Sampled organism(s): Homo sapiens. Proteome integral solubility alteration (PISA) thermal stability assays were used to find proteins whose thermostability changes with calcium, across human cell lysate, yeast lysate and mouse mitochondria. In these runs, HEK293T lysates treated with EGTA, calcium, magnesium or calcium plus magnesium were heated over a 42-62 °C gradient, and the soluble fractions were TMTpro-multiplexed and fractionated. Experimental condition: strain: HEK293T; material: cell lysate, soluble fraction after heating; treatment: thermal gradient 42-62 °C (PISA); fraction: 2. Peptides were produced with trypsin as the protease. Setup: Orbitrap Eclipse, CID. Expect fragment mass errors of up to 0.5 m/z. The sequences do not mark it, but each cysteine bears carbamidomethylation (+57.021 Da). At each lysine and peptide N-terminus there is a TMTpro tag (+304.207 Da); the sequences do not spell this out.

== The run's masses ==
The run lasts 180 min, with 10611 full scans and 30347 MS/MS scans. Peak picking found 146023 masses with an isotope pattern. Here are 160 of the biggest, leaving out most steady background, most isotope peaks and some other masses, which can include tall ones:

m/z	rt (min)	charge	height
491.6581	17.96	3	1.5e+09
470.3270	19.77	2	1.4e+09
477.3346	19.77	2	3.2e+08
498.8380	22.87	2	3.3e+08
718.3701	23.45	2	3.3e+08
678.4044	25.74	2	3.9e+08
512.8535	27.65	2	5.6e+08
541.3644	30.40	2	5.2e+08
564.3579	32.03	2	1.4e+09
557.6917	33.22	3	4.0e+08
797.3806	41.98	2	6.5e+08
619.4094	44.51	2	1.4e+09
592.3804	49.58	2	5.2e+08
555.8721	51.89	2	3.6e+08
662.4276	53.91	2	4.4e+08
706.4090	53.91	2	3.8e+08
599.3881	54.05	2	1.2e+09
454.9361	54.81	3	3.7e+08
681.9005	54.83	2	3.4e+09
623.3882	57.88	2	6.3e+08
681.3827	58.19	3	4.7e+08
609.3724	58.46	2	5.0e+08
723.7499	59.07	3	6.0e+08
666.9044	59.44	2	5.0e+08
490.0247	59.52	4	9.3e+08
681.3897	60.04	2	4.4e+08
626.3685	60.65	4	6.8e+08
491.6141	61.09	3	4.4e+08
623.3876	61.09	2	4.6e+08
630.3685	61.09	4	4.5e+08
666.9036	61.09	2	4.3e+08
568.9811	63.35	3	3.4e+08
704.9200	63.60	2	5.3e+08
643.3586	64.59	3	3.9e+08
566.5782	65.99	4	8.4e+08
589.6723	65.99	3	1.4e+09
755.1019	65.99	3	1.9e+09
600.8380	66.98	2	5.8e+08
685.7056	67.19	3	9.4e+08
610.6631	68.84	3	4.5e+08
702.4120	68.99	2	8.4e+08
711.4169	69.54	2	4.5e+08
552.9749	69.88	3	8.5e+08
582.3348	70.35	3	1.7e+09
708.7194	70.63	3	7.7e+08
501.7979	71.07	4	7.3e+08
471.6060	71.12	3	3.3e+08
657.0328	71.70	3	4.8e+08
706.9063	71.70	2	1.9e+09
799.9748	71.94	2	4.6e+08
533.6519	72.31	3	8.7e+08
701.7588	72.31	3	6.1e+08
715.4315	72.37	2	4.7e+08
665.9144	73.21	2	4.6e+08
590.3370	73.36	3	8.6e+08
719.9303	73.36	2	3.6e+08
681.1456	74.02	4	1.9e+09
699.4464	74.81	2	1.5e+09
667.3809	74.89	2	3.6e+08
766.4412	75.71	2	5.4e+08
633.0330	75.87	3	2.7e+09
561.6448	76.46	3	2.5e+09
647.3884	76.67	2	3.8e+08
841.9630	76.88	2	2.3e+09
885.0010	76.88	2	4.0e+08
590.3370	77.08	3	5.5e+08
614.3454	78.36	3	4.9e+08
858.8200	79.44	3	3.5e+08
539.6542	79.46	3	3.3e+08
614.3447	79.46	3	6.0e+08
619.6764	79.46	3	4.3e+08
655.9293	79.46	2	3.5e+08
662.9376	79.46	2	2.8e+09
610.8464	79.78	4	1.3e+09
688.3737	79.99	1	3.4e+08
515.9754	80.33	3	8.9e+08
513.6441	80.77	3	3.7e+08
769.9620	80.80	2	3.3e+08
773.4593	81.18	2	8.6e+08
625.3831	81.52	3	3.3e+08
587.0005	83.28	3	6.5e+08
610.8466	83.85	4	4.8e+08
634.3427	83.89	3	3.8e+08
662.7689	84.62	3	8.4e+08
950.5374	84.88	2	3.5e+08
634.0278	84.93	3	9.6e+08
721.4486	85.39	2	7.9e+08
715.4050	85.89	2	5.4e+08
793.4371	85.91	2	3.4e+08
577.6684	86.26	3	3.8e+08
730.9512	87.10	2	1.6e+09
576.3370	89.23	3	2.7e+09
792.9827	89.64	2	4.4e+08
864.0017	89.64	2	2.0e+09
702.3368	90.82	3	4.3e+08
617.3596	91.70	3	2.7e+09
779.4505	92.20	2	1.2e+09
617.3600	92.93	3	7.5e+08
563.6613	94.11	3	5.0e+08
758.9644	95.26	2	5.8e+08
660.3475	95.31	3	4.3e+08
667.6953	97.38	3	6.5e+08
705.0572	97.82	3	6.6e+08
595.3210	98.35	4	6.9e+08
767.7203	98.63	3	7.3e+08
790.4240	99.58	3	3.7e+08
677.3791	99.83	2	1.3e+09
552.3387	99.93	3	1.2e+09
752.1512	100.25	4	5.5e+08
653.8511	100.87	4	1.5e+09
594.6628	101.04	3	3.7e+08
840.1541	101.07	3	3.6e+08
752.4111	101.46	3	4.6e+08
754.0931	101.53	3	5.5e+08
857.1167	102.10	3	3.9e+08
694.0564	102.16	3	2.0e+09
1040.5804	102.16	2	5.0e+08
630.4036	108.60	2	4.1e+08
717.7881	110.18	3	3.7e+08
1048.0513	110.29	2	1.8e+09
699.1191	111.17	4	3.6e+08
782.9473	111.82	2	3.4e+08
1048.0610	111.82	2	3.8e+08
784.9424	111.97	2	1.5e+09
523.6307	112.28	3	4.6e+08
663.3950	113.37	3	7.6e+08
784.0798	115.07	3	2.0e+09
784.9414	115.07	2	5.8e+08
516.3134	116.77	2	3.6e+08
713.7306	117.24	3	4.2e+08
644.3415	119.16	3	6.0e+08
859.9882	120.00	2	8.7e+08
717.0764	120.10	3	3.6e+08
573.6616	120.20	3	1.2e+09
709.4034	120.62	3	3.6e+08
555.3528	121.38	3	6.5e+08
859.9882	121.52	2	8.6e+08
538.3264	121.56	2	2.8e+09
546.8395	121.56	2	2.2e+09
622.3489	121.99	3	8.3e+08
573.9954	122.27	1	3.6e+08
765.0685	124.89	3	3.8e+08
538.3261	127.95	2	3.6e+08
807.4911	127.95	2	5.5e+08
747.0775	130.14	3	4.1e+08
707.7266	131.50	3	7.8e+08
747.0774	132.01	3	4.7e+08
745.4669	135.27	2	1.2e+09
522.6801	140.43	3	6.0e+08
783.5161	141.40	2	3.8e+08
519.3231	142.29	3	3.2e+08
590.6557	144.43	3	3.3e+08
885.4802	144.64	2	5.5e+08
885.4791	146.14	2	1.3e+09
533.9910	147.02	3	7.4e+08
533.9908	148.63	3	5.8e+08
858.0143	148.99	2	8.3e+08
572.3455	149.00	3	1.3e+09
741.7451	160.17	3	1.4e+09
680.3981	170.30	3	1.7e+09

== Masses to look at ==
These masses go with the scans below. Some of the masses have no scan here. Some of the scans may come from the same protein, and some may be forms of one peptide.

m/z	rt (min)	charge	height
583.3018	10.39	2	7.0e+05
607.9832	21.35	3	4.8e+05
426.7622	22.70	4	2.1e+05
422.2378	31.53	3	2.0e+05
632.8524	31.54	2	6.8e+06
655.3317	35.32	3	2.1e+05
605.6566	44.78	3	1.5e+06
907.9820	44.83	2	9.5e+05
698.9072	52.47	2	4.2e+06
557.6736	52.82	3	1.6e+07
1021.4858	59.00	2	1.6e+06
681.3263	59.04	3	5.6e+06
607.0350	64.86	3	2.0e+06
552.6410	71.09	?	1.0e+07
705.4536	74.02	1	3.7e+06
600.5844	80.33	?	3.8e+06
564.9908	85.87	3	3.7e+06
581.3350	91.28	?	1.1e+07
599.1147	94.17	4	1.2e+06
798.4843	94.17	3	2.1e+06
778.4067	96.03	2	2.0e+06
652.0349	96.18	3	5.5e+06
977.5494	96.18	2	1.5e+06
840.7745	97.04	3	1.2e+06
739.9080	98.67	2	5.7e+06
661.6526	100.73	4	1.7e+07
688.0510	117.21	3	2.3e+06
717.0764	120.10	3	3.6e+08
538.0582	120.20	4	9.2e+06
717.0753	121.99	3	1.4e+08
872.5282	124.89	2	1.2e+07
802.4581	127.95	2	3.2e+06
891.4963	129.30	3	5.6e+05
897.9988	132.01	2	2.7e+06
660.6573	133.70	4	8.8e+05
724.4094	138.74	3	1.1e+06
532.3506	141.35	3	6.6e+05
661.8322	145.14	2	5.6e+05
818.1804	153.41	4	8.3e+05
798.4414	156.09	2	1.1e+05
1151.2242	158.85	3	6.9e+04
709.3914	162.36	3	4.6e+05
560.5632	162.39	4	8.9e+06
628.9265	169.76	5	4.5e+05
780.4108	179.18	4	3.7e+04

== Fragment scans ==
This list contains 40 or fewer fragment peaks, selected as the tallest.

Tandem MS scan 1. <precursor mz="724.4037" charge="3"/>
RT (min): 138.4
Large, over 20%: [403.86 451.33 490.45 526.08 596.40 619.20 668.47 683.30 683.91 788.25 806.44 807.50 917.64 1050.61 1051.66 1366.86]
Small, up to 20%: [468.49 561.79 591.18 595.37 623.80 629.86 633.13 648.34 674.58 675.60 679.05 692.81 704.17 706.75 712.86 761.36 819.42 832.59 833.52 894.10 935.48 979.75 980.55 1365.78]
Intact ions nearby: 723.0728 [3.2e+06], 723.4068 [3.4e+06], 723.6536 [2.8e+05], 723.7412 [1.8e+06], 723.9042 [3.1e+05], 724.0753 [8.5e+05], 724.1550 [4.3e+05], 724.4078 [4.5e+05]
Fragment annotation: y5+ 806.44, b8++ 619.20, y5+ M+1 807.50, y5++ 403.86, b7++ 526.08, y1+ 451.33, b7+ 1050.61, b9++ 683.30, b6++ 490.45, b5+ 832.59, b9+ 1365.78, y7++ 561.79, b4+ 761.36, y3+ 595.37, y12++ 819.42, y6++ 468.49, y6+ 935.48, b9-H2O++ 674.58, b3+ 648.34
Call: ETIIAFAWEPNGSK (near certain)

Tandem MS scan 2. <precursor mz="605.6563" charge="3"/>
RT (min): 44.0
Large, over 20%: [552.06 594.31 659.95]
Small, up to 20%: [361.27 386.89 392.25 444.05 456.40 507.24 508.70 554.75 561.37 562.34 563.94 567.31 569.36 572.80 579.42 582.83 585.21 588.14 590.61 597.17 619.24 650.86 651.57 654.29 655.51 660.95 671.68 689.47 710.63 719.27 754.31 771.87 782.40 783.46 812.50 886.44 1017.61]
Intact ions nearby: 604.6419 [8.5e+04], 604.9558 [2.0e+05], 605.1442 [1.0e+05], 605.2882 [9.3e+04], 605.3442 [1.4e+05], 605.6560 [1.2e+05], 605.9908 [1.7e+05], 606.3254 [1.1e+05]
Fragment annotation: b7++ 563.94, y3+ 361.27, b3+ 654.29, b10-H2O++ or b10-NH3++ 719.27, b9++ 671.68, b2+ 507.24, y6+ 689.47, y5+ 561.37, b4+ 782.40
Call: TTFQENTQSISVR (near certain)

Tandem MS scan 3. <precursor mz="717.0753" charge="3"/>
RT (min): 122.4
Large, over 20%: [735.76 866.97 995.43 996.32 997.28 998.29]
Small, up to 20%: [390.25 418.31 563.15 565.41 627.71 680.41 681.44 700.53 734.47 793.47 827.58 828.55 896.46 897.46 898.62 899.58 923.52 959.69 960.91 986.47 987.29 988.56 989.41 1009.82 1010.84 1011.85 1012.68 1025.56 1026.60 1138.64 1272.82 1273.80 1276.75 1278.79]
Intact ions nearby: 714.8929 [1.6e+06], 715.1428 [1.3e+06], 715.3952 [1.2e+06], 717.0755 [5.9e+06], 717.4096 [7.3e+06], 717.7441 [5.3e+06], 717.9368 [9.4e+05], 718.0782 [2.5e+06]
Fragment annotation: y10++ 735.76, b3+ 680.41, y7++ 563.15, b6+ 1025.56, y8++ 627.71, b1+ 418.31, b6+ M+1 1026.60, y4+ 827.58, y5+ 898.62, b2+ 565.41, b5+ 896.46, y4+ M+1 828.55, b7+ 1138.64
Call: IFDSEEILAGYKR (very likely)

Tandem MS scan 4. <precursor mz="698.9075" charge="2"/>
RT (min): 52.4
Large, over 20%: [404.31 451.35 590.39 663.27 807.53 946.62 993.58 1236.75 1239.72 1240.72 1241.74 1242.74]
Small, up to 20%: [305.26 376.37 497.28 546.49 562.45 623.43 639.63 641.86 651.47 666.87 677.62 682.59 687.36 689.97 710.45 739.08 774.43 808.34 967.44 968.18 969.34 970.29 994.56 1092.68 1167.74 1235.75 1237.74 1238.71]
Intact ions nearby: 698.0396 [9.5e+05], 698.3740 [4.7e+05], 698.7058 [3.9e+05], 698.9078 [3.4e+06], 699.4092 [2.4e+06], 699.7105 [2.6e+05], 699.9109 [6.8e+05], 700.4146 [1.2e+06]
Fragment annotation: y5+ 807.53, y6+ 993.58, b1+ 404.31, b2+ 590.39, y1+ 451.35, b6+ 946.62, a1+ 376.37, precursor-H2O++ 689.97, y3+ 623.43, y5+ M+1 808.34, a2+ 562.45, y6+ M+1 994.56, y4+ 710.45, b3+ 687.36, b4+ 774.43, y6++ 497.28
Call: VWPSGDK (near certain)

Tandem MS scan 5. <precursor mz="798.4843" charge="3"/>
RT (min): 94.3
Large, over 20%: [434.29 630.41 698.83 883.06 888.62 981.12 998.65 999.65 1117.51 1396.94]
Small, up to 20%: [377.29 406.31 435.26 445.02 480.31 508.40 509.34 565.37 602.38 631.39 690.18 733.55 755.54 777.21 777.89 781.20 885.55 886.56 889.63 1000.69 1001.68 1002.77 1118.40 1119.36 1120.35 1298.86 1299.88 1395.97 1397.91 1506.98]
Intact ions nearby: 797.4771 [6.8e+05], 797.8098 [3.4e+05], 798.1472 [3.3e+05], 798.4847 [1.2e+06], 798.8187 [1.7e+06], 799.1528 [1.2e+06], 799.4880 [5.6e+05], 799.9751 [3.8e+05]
Fragment annotation: y10++ 698.83, b7+ 998.65, y5+ 888.62, b3+ 630.41, b7+ M+1 999.65, b1+ 434.29, y5+ M+1 889.63, y10+ 1395.97, b3+ M+1 631.39, b6+ 885.55, y5++ 445.02, y9+ 1298.86, y9+ M+1 1299.88, b1+ M+1 435.26, a3+ 602.38, y6+ 1001.68, a1+ 406.31, y6+ M+1 1002.77
Call: EPVPSALPPSLIPPSKR (very likely)

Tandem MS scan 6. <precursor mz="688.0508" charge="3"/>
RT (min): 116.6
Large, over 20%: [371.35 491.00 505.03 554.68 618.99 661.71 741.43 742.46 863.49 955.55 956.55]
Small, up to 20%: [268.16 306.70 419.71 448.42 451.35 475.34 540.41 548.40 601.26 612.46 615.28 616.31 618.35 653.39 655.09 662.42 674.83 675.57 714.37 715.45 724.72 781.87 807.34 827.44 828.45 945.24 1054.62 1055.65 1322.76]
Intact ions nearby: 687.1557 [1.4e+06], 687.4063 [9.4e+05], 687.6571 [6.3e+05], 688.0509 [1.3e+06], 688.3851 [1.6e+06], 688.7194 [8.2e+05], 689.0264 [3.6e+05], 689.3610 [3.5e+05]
Fragment annotation: y11++ 661.71, b4+ 741.43, b8++ 554.68, b7++ 505.03, b4+ M+1 742.46, y7+ 955.55, b4++ 371.35, y7+ M+1 956.55, b3+ 612.46, b6++ 448.42, y5+ 714.37, b9++ 618.35, y4+ 615.28, y6+ 827.44, b11++ 724.72, b10++ 674.83, y8+ 1054.62, b3++ 306.70, b2+ 475.34, y4+ M+1 616.31, b12++ 781.87, b5++ 419.71
Call: LGHEPGLVQLVNYYR (near certain)

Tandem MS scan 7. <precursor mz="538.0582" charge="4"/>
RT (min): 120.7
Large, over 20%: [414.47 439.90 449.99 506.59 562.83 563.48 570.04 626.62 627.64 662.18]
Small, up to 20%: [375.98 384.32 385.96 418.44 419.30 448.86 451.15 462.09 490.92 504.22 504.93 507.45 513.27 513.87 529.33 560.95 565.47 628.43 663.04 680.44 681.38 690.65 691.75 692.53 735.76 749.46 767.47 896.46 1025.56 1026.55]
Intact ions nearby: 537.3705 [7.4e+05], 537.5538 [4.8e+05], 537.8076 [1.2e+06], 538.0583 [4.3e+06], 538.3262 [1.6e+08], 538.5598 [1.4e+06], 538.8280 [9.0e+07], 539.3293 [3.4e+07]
Same neutral mass as scan 3, at another charge, but 2 min earlier. Shared peaks include scan 3's b1+, b2+, b3+, b5+, b6+, y7++, y8++ and y10++.
Fragment annotation: y6++ 506.59, y4++ 414.47, y5++ 449.99, y8++ 627.64, b9++ 662.18, b8++ 626.62, b7++ 570.04, y7++ 562.83, b1+ 418.44, y3++ 385.96, b3+ 680.44, b6++ 513.27, y11+++ 529.33, y10+++ 490.92, b5++ 448.86, b6+ 1025.56, b3+ M+1 681.38, b10++ 690.65, b4+ 767.47, b6+ M+1 1026.55, b2+ 565.47, y10++ 735.76, b5+ 896.46, b1+ M+1 419.30, b7-H2O++ 560.95, b6-H2O++ 504.22, b4-H2O+ 749.46
Call: IFDSEEILAGYKR (near certain)

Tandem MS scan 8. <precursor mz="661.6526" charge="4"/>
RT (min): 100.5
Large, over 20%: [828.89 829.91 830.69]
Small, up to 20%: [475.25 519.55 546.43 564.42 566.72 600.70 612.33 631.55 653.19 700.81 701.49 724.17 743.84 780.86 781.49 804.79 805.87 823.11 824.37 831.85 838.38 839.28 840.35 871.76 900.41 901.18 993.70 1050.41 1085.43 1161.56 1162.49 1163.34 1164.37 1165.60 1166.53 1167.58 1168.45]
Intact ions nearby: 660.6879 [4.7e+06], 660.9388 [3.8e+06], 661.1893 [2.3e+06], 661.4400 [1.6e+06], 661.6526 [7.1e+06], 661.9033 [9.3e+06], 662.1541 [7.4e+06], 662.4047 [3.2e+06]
Fragment annotation: b13-H2O++ 1162.49, b3+ 546.43, y13++ 1085.43, b2+ 475.25
Call: GIALWGGEKFKQIQR (very likely)

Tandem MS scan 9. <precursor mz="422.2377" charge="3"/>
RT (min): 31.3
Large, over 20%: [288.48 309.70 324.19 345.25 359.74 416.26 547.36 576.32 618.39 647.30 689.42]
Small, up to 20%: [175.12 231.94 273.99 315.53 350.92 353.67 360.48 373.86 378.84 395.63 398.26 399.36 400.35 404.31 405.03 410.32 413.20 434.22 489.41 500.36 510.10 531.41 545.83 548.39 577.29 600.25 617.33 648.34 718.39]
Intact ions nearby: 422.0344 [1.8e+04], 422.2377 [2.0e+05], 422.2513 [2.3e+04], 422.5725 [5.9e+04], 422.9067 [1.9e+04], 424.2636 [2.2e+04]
Fragment annotation: b3+ 618.39, y5++ 324.19, y4+ 576.32, y5+ 647.30, b2+ 547.36, b4++ 345.25, b3++ 309.70, y4++ 288.48, y6++ 359.74, b4+ 689.42, b1+ 434.22, b7++ 545.83, y6+ 718.39, y1+ 175.12, b6++ 489.41, y5+ M+1 648.34, b2+ M+1 548.39, y3-H2O+ 398.26, y4+ M+1 577.29
Call: ELAACQLR (near certain)

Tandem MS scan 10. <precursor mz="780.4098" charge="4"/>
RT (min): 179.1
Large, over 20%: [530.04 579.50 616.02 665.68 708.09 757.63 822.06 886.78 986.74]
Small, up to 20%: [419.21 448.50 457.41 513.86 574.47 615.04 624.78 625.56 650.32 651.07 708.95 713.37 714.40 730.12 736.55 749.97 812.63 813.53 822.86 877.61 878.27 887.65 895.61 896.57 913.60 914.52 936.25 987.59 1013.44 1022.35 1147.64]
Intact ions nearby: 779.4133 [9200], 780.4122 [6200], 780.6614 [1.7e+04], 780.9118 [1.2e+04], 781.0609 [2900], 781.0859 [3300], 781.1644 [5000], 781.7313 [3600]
Fragment annotation: y13++ 886.78, y10++ 708.09, y11++ 757.63, y12++ 822.06, y15++ 986.74, y7++ 579.50, b6+ 913.60, y14++ 936.25, b5+ 812.63, b8++ 574.47, y16++ 1022.35, y5-NH3+ or b6-H2O+ 895.61, y8++ 615.04, b6+ M+1 914.52, y9++ 650.32, y6++ 513.86, b8+ 1147.64, b4+ 713.37, b5+ M+1 813.53, y13-NH3++ 878.27, y13-H2O++ 877.61
Call: GFGFVTYATVEEVDAAMNARPHK (near certain)

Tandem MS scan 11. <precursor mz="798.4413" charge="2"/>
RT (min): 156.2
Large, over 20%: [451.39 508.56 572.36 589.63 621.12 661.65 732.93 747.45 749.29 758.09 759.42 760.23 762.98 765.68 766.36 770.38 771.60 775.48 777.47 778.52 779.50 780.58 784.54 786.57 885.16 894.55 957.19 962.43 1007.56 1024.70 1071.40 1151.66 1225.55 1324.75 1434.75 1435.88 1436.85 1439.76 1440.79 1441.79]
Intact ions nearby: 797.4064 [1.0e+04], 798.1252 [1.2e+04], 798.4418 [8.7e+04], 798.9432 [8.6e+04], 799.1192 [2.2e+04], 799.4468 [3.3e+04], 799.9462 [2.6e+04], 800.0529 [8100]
Fragment annotation: b7+ 1225.55, b5+ 894.55, y4-NH3+ 572.36, b6+ 1007.56, b4+ 747.45, b8+ 1324.75, y7+ 962.43
Call: AEELFLW(diox)VPR (very likely)

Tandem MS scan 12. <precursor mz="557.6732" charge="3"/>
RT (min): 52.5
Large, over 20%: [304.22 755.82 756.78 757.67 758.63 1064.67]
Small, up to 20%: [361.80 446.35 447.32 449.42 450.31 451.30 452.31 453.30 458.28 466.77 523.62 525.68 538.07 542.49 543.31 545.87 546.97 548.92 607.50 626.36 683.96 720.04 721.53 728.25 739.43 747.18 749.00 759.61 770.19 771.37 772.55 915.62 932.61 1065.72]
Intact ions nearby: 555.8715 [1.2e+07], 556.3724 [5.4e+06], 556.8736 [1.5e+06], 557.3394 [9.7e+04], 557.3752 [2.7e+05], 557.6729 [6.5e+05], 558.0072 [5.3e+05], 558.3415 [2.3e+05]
Fragment annotation: y2++ 304.22, b7+ 1064.67, b4+ 739.43, b4-H2O+ 721.53, b8++ 749.00, b3+ 626.36, y2+ 607.50, b7+ M+1 1065.72, y5+ 932.61
Call: GYTIPLDKR (near certain)

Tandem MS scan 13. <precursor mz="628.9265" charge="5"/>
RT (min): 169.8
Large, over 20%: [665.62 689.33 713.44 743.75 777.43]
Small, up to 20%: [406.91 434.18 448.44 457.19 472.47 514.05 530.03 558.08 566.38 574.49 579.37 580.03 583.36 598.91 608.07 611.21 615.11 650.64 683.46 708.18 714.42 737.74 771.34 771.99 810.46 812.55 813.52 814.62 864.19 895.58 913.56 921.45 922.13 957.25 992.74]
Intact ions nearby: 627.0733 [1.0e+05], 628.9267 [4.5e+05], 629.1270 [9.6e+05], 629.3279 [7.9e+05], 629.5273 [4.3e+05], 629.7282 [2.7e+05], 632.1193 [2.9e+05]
Against scan 10, this peptide measures about 21.99 Da heavier. Shared peaks include that scan's b5+, b6+, b8++, y6++, y7++, y8++, y9++ and y10++.
Fragment annotation: y18+++ 777.43, y16+++ 689.33, y17+++ 743.75, y15+++ 665.62, b4+ 713.44, y6++ 514.05, y7++ 579.37, y10++ 708.18, y19+++ 810.46, y8++ 615.11, b3+ 566.38, b5+ 812.55, b12++ 814.62, y13+++ 598.91, b8++ 574.49, b15++ 957.25, y9++ 650.64, b16++ 992.74, b4+ M+1 714.42, b6+ 913.56, b5+ M+1 813.52, b13++ 864.19
Call: GFGFVTYATVEEVDAAMNARPHK plus a sodium ion in place of a proton (+21.982 Da), site not determined (very likely)

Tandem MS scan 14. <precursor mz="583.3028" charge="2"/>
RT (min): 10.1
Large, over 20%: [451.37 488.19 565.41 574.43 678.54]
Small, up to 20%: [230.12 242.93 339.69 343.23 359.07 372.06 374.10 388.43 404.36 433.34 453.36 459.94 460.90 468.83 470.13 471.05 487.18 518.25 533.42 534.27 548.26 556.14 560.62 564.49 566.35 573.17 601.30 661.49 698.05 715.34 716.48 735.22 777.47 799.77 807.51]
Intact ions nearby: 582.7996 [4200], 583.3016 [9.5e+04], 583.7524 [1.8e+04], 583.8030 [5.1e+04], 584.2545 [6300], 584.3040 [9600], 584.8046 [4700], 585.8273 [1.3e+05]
Fragment annotation: none made
Call: none found

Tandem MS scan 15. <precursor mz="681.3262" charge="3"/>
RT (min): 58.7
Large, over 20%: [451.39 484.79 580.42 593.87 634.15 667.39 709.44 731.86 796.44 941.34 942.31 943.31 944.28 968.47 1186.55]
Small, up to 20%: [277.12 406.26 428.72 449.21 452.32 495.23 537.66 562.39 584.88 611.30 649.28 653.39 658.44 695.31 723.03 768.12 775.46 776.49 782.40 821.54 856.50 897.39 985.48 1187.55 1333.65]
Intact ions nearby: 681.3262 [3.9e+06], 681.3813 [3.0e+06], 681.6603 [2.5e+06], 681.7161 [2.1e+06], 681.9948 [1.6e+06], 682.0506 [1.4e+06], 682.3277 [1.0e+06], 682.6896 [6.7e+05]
Fragment annotation: y2+ 580.42, y1+ 451.39, b7++ 593.87, b7+ 1186.55, y3+ 709.44, a3+ or b8++ 667.39, b9++ 731.86, b6+ 968.47, b6++ 484.79, b5+ 897.39, y4+ 856.50, b3+ 695.31, b7-H2O++ 584.88, b9-H2O++ 723.03, y4++ 428.72, y5++ 537.66, b8+ 1333.65, b5++ 449.21, y2-H2O+ 562.39, b4+ 782.40, b8-H2O++ 658.44, b7+ M+1 1187.55
Call: M(ox)NESDAW(diox)FEEK (very likely)

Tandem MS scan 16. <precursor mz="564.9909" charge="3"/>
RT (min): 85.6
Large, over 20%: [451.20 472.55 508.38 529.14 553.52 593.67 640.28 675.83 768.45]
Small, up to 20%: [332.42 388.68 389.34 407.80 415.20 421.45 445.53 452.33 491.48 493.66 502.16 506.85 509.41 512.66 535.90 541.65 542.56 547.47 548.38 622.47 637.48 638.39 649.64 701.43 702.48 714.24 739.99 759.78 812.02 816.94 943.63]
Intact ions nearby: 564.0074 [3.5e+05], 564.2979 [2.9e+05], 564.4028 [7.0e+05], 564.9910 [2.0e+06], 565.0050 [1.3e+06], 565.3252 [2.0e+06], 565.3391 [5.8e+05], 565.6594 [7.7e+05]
Fragment annotation: y7++ 529.14, y2+ or b6++ 508.38, y6++ 472.55, y8++ or b8++ 593.67, y1+ 451.20
Call: MAELEHLGGK (toss-up)

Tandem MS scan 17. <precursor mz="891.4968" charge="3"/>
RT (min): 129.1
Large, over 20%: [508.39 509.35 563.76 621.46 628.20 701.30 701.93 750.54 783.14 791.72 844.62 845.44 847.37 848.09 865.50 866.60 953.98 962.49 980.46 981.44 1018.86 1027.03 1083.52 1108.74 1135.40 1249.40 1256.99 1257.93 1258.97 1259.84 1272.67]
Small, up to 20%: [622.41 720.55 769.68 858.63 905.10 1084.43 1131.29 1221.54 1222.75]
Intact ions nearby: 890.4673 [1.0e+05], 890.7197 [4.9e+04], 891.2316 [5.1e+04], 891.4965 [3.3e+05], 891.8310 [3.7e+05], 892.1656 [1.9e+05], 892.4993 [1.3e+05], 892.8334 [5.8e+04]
Fragment annotation: b11++ 1027.03, b12++ 1083.52, b8++ 847.37, y2+ 508.39, b7++ 783.14, b5++ 628.20, y6+ 980.46, y4+ 750.54, y3+ 621.46, y5+ 865.50, y6+ M+1 981.44, y2+ M+1 509.35, b4-NH3+ or y7+ 1108.74, y3+ M+1 622.41
Call: KFLQEFYQDDELGK (near certain)

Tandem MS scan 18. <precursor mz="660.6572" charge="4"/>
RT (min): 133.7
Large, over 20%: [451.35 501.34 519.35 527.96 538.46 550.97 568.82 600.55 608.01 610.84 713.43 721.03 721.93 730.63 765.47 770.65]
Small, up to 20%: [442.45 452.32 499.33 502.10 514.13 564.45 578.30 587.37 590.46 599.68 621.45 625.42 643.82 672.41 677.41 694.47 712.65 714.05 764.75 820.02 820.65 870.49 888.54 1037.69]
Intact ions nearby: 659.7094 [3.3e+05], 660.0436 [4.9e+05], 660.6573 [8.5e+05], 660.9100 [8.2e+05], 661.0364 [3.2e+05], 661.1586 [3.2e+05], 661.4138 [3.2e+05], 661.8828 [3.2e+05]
Fragment annotation: b2+ 519.35, b9++ 600.55, y5++ 608.01, y1+ 451.35, b8++ 550.97, y4++ 527.96, y7++ 721.03, y8++ 770.65, b11++ 713.43, b2-H2O+ or b7++ 501.34, y4-NH3+ 1037.69, y3++ 499.33, y1+ M+1 452.32, y9++ 820.02, y2++ 442.45, b4+ 677.41, b3+ 590.46, b6+ 888.54, y8+++ 514.13
Call: TLASPNIVVILCGNKK (near certain)

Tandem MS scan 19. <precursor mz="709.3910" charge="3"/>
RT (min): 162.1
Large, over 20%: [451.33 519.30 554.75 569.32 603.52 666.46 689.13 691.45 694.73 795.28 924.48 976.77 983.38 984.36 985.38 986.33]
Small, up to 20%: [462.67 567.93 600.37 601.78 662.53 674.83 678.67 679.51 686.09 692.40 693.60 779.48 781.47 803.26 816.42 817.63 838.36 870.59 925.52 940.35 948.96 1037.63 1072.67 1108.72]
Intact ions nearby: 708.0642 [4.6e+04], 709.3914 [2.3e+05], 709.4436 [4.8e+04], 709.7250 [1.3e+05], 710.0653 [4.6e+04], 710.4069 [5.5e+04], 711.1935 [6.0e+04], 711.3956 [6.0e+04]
Fragment annotation: b15++ 976.77, b5+ 924.48, b2+ 569.32, b3+ or y12++ 666.46, b4+ 795.28, y7+ 816.42, y11++ 601.78, y14++ 779.48, b6+ 1037.63, b7+ 1108.72, b5+ M+1 925.52
Call: YTPEEIAMATVTALRR (near certain)

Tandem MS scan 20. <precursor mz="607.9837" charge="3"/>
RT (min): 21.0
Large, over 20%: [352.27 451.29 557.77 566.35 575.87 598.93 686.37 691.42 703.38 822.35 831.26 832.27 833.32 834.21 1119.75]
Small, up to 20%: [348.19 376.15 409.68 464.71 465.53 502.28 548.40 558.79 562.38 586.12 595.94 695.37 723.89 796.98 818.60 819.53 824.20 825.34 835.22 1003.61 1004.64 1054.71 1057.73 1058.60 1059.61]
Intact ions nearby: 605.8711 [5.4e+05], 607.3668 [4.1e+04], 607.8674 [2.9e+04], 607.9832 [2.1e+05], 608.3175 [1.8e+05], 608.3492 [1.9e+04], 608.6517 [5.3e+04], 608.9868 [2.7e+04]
Fragment annotation: y2+ 566.35, b3+ 691.42, y1+ 451.29, b9++ or y3-NH3+ 686.37, y3++ 352.27, y3+ 703.38, b7+ 1119.75, y6++ 502.28, b4+ 819.53, y9++ 723.89, b2+ 562.38, y4+ 818.60, b1+ 376.15, y6+ 1003.61, y2-H2O+ 548.40, a1+ 348.19
Call: AWEQGQDHDK (near certain)

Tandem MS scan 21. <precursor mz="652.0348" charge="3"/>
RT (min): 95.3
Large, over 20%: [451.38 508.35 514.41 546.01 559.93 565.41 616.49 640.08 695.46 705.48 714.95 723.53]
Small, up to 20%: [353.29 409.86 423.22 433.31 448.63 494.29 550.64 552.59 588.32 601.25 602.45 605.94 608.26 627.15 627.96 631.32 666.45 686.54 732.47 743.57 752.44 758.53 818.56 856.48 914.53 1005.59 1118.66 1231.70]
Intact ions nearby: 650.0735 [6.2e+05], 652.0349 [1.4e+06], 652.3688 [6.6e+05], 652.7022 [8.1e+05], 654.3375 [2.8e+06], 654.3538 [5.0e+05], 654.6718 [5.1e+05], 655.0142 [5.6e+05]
Fragment annotation: b11-H2O++ 714.95, b8++ 616.49, y2+ 508.35, y3+ 565.41, b7++ 559.93, b10++ 695.46, y5-H2O+ 705.48, y5+ 723.53, y1+ 451.38, b12++ or y12-H2O++ 752.44, b7+ 1118.66, b1+ 433.31, b4+ 758.53, y6-H2O+ 818.56, b12-H2O++ 743.57, y6-H2O++ 409.86, b8+ 1231.70, y4+ 666.45, b6-H2O++ 494.29, b10-H2O++ 686.54, b6+ 1005.59
Call: QPDISCILGTGGK (near certain)

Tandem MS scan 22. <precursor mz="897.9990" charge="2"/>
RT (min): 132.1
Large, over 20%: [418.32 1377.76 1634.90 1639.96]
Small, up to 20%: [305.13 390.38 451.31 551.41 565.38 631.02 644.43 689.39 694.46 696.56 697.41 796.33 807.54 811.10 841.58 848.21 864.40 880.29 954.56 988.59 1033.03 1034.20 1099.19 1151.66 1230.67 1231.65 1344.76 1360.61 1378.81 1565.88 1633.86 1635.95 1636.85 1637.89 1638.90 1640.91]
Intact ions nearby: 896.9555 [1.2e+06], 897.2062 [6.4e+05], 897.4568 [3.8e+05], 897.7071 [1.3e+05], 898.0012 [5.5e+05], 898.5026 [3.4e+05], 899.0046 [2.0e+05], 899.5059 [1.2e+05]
Fragment annotation: y8+ 1377.76, b1+ 418.32, y8+ M+1 1378.81, y4+ 841.58, a1+ 390.38, y6+ 1151.66, y5+ 988.59, y2+ 565.38, y1+ 451.31, b7+ 1230.67, b8+ 1344.76, b5+ 954.56, y3+ 694.46, b4+ 807.54, b3+ 644.43, y8++ 689.39, b7+ M+1 1231.65
Call: LPEYFFENK (near certain)

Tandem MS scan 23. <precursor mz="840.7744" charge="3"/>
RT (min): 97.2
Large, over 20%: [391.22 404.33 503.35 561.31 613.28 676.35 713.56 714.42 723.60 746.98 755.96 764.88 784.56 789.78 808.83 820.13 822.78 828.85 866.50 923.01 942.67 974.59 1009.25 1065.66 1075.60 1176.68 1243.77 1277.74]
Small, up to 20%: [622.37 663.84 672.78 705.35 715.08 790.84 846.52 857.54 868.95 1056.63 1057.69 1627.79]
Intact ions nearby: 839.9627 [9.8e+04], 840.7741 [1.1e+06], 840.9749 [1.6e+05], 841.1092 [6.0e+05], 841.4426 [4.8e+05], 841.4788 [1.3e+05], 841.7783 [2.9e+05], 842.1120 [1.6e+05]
Fragment annotation: b2+ 503.35, y6+ 676.35, b5+ 784.56, y5+ 561.31, b12-H2O++ 714.42, y3+ 391.22, y10+ 1075.60, b19++ 1065.66, b4+ 713.56, b15++ 866.50, y11+ 1176.68, b7+ 942.67, y15++ 789.78, b13-H2O++ 764.88, y9+ 974.59, b12++ 723.60, y12+ 1277.74, b1+ 404.33, b10+ 1243.77, b16++ 923.01, b18++ 1009.25, b19-H2O++ 1056.63, b11++ 672.78, b10++ 622.37, y17++ 868.95, b15-H2O++ 857.54, b11-H2O++ 663.84, y8+ 846.52
Call: VVPLAGTDGETTTQGLDGLSER (near certain)

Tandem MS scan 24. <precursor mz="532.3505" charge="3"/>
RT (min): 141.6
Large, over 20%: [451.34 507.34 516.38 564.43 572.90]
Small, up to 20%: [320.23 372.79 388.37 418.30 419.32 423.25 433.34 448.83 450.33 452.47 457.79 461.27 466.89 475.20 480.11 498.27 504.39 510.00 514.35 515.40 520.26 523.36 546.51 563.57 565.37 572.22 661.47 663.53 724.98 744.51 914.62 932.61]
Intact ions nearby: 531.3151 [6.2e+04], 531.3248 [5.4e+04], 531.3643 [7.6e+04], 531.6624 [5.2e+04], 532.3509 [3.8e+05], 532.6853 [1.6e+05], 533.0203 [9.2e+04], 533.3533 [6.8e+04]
Fragment annotation: b8-H2O++ 507.34, y2+ 564.43, b9++ 572.90, y1+ 451.34, b8++ 516.38, b7-H2O++ 457.79, b6++ 423.25, y3+ 663.53, b1+ 418.30, y1+ M+1 452.47, y1-H2O+ 433.34, y2+ M+1 565.37, b7-H2O+ 914.62, b5++ 372.79, b5+ 744.51, b7+ 932.61
Call: LIAAATSVLK (near certain)

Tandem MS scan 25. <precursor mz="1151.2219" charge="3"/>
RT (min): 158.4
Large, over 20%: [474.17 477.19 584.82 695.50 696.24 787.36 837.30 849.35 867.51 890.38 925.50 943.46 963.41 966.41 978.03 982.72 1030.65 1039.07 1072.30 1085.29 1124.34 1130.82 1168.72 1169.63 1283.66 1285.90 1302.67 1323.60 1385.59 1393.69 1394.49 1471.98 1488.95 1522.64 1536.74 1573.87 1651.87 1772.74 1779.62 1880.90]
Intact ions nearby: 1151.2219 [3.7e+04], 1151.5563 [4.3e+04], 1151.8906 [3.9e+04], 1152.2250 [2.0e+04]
Fragment annotation: y3+ 695.50, y8++ 584.82, b13++ 890.38, b6+ 963.41, y9+ 1283.66, b11+ 1522.64, b2+ 477.19, b10+ 1393.69, y8+ 1168.72, y11+ 1471.98, b5+ 849.35, y13++ 837.30, y5+ 867.51, b17++ 1085.29, y12++ 787.36, y25-H2O++ 1536.74
Call: GDPFQNDPFAEQQTTSTDPFGGDPFK (very likely)

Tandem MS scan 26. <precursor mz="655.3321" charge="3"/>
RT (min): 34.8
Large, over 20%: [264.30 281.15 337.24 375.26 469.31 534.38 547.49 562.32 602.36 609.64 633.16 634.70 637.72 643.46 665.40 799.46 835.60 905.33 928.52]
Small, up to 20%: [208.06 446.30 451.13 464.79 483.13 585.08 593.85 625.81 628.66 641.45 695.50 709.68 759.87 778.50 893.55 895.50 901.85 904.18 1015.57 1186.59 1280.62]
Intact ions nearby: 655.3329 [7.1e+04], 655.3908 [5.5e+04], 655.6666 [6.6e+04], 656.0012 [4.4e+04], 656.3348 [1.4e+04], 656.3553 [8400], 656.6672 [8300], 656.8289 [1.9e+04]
Fragment annotation: b3+ 534.38, b4+ 665.40, y7+ 799.46, y5+ 547.49, b6+ 835.60, y8+ 928.52, y3+ 375.26, y11+ 1186.59, b5+ 778.50, y11++ 593.85, b11++ 709.68, b15++ 895.50, y4+ 446.30, y9+ 1015.57, y8++ 464.79, b10+ 1280.62, b12++ 759.87
Call: SAAMLGNSEDHTALSR (near certain)

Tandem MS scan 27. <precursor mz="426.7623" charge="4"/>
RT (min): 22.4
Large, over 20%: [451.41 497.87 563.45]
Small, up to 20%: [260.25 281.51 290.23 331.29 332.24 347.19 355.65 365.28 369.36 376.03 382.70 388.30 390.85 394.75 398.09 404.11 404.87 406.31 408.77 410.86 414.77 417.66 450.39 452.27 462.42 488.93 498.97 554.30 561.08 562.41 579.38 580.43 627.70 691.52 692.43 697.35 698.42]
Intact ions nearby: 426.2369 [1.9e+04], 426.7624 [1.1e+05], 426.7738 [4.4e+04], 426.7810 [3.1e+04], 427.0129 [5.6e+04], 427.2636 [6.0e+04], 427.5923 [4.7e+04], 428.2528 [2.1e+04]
Fragment annotation: b4++ 497.87, b5++ 563.45, y1+ 451.41, y2++ 290.23, y2+ 579.38, b3++ 462.42, y2-NH3+ 562.41, b4-H2O++ 488.93, y1+ M+1 452.27, y3-H2O+ 692.43, y2+ M+1 580.43, b1++ 369.36
Call: KGEAMQK (near certain)

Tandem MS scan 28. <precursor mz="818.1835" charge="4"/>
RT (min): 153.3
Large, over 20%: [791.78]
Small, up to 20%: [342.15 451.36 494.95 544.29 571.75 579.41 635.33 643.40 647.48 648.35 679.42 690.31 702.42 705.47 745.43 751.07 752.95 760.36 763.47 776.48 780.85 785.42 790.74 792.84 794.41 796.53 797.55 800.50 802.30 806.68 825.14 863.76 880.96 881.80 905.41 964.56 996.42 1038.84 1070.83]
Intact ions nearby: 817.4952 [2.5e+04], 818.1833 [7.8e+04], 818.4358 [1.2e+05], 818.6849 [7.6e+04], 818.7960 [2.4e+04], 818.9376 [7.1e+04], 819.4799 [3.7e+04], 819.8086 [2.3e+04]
Fragment annotation: none made
Call: not identified

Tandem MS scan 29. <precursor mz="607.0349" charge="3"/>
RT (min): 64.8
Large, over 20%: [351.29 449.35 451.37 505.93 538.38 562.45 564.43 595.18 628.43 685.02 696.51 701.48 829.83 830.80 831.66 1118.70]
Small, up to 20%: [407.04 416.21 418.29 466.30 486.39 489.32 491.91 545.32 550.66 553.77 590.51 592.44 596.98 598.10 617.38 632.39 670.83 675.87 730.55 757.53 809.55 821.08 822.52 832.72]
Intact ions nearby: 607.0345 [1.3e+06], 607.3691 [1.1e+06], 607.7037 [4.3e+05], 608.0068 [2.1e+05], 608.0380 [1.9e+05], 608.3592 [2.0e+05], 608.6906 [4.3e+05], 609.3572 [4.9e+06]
Fragment annotation: y1+ 451.37, b5+ 831.66, y2+ 564.43, b9++ 628.43, b10++ 685.02, y3+ 701.48, b8+ 1118.70, y3++ 351.29, b4+ 730.55, b5+ M+1 832.72, b3+ 617.38, b5++ or y4++ 416.21, y7++ 545.32, b1+ 418.29, b2+ 489.32, y5++ 466.30
Call: LAQITGTEHLK (near certain)

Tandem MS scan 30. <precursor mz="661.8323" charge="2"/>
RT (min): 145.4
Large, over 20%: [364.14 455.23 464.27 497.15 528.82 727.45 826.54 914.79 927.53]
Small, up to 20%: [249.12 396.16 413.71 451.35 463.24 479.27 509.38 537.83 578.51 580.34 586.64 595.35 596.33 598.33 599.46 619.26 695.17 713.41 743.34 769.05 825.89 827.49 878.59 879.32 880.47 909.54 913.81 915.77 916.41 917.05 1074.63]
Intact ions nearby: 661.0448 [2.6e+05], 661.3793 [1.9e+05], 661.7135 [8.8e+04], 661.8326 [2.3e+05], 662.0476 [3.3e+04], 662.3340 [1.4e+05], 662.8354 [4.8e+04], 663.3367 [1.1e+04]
Fragment annotation: b5+ 826.54, y4+ 497.15, b4+ 727.45, b6+ 927.53, y3+ 396.16, y5+ 596.33, b6-H2O+ 909.54, b3+ 580.34, b7+ 1074.63, y2+ 249.12, y4-H2O+ 479.27, b2+ 509.38, b5+ M+1 827.49, y6+ 743.34
Call: GFAFVTFDD (near certain)

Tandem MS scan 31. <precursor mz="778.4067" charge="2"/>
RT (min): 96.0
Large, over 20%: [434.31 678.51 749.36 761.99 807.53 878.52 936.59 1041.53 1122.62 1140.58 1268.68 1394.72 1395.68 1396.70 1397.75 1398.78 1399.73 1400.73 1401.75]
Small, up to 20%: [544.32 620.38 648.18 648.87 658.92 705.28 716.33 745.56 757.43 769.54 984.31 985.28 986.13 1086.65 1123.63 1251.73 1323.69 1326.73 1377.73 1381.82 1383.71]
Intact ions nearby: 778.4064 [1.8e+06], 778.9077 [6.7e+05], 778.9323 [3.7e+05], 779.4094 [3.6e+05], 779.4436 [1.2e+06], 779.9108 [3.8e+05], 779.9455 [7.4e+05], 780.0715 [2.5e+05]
Fragment annotation: y8+ 1122.62, b4+ 878.52, y5+ 678.51, b5+ 1041.53, b1+ 434.31, b3+ 749.36, b6+ 1140.58, b7+ 1268.68, y6+ 807.53, y7+ 936.59, b8+ 1381.82, b2+ 620.38, precursor-H2O++ 769.54, b7-NH3+ 1251.73
Call: EWEEYVQIR (near certain)

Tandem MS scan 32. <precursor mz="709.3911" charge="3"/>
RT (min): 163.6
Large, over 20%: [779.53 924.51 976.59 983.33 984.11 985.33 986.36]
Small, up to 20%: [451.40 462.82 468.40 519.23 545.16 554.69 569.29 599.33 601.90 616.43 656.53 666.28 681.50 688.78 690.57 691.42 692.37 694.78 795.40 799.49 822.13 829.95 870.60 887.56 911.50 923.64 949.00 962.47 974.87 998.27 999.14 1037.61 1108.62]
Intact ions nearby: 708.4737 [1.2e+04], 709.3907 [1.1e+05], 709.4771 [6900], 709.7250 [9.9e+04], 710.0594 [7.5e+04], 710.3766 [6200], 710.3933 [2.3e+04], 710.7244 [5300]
Same precursor as scan 19, but 2 min later. Recurring here: that scan's b2+, b4+, b5+, b6+, b7+, b15++, y11++ and y14++.
Fragment annotation: b15++ 976.59, b5+ 924.51, y14++ 779.53, b2+ 569.29, y15++ 829.95, b7+ 1108.62, y11++ 601.90, y5+ 616.43, b5++ 462.82, b1+ 468.40, b6+ 1037.61, y7-NH3+ 799.49, y8+ 887.56, y8-NH3+ 870.60, b4+ 795.40
Call: YTPEEIAMATVTALRR (near certain)

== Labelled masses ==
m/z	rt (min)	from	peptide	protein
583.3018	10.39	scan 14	no label	-
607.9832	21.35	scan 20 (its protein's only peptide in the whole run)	AWEQGQDHDK	CDCA3 (rests on one peptide)
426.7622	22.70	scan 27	KGEAMQK	SMCHD1
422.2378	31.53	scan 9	ELAACQLR	KIF5B
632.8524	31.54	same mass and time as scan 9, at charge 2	ELAACQLR	KIF5B
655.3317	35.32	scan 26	SAAMLGNSEDHTALSR	SNX2
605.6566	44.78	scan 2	TTFQENTQSISVR	SMCHD1
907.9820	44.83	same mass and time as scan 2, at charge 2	TTFQENTQSISVR	SMCHD1
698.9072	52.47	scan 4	VWPSGDK	FANCD2
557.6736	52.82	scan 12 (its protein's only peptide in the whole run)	GYTIPLDKR	SNW1 (rests on one peptide)
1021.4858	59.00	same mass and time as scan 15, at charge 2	M(ox)NESDAW(diox)FEEK	SNX2
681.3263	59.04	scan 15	M(ox)NESDAW(diox)FEEK	SNX2
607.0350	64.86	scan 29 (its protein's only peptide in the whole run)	LAQITGTEHLK	PDLIM5 (rests on one peptide)
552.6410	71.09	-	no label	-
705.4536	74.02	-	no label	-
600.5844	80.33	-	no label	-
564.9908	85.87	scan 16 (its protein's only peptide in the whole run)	MAELEHLGGK (uncertain)	PPP1R12B, if the peptide is right (rests on one peptide)
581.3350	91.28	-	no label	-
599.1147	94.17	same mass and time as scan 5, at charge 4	EPVPSALPPSLIPPSKR	EPS15L1
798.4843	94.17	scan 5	EPVPSALPPSLIPPSKR	EPS15L1
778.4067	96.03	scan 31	EWEEYVQIR	SETD3
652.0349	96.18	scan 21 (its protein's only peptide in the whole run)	QPDISCILGTGGK	NUP107 (rests on one peptide)
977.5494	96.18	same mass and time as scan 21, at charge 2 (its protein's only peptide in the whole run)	QPDISCILGTGGK	NUP107 (rests on one peptide)
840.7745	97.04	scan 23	VVPLAGTDGETTTQGLDGLSER	ALDOC
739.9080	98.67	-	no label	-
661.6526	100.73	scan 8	GIALWGGEKFKQIQR	EIF3B
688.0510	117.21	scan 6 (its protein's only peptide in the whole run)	LGHEPGLVQLVNYYR	TTL (rests on one peptide)
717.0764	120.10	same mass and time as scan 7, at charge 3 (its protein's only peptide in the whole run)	IFDSEEILAGYKR	NARS1 (rests on one peptide)
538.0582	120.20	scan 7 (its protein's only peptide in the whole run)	IFDSEEILAGYKR	NARS1 (rests on one peptide)
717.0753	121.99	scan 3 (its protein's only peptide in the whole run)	IFDSEEILAGYKR	NARS1 (rests on one peptide)
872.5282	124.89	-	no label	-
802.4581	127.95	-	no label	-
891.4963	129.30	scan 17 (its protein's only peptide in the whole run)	KFLQEFYQDDELGK	MCM7 (rests on one peptide)
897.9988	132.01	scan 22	LPEYFFENK	FANCD2
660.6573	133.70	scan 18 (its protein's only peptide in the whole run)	TLASPNIVVILCGNKK	RAB4B (rests on one peptide)
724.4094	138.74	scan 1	ETIIAFAWEPNGSK	EIF3B
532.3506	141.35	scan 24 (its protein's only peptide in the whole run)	LIAAATSVLK	CCNC (rests on one peptide)
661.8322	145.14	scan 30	GFAFVTFDD	HNRNPA1 (or a close relative)
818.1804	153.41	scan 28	no label	-
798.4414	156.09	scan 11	AEELFLW(diox)VPR	SETD3
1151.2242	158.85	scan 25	GDPFQNDPFAEQQTTSTDPFGGDPFK	EPS15L1
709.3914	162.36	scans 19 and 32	YTPEEIAMATVTALRR	ALDOC
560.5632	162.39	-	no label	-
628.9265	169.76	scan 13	GFGFVTYATVEEVDAAMNARPHK with a sodium ion in place of a proton (+21.982 Da) (unlocalised)	HNRNPA1 (or a close relative)
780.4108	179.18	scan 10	GFGFVTYATVEEVDAAMNARPHK	HNRNPA1 (or a close relative)

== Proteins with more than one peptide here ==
- Scans 1 and 8: 2 peptides of Eukaryotic translation initiation factor 3 subunit B (EIF3B, P55884). These scans cover residues 356-370 and 563-576 of its 814 residues.
- Scans 2 and 27: 2 peptides of Structural maintenance of chromosomes flexible hinge domain-containing protein 1 (SMCHD1, A6NHR9). These scans cover residues 726-732 and 1208-1220 of its 2005 residues.
- Scans 4 and 22: 2 peptides of Fanconi anemia group D2 protein (FANCD2, Q9BXW9). These scans cover residues 157-165 and 1166-1172 of its 1451 residues.
- Scans 5 and 25: 2 peptides of Epidermal growth factor receptor substrate 15-like 1 (EPS15L1, Q9UBC2). These scans cover residues 198-214 and 639-664 of its 864 residues.
- Scans 10, 13 and 30: 2 peptides of Heterogeneous nuclear ribonucleoprotein A1 (HNRNPA1, P09651). These scans cover residues 56-78 and 147-155 of its 372 residues. Each could also come from a close relative.
- Scans 11 and 31: 2 peptides of Actin-histidine N-methyltransferase (SETD3, Q86TU7). These scans cover residues 46-54 and 116-125 of its 594 residues.
- Scans 15 and 26: 2 peptides of Sorting nexin-2 (SNX2, O60749). These scans cover residues 299-309 and 347-362 of its 519 residues.
- Scans 19, 23 and 32: 2 peptides of Fructose-bisphosphate aldolase C (ALDOC, P09972). These scans cover residues 113-134 and 244-259 of its 364 residues.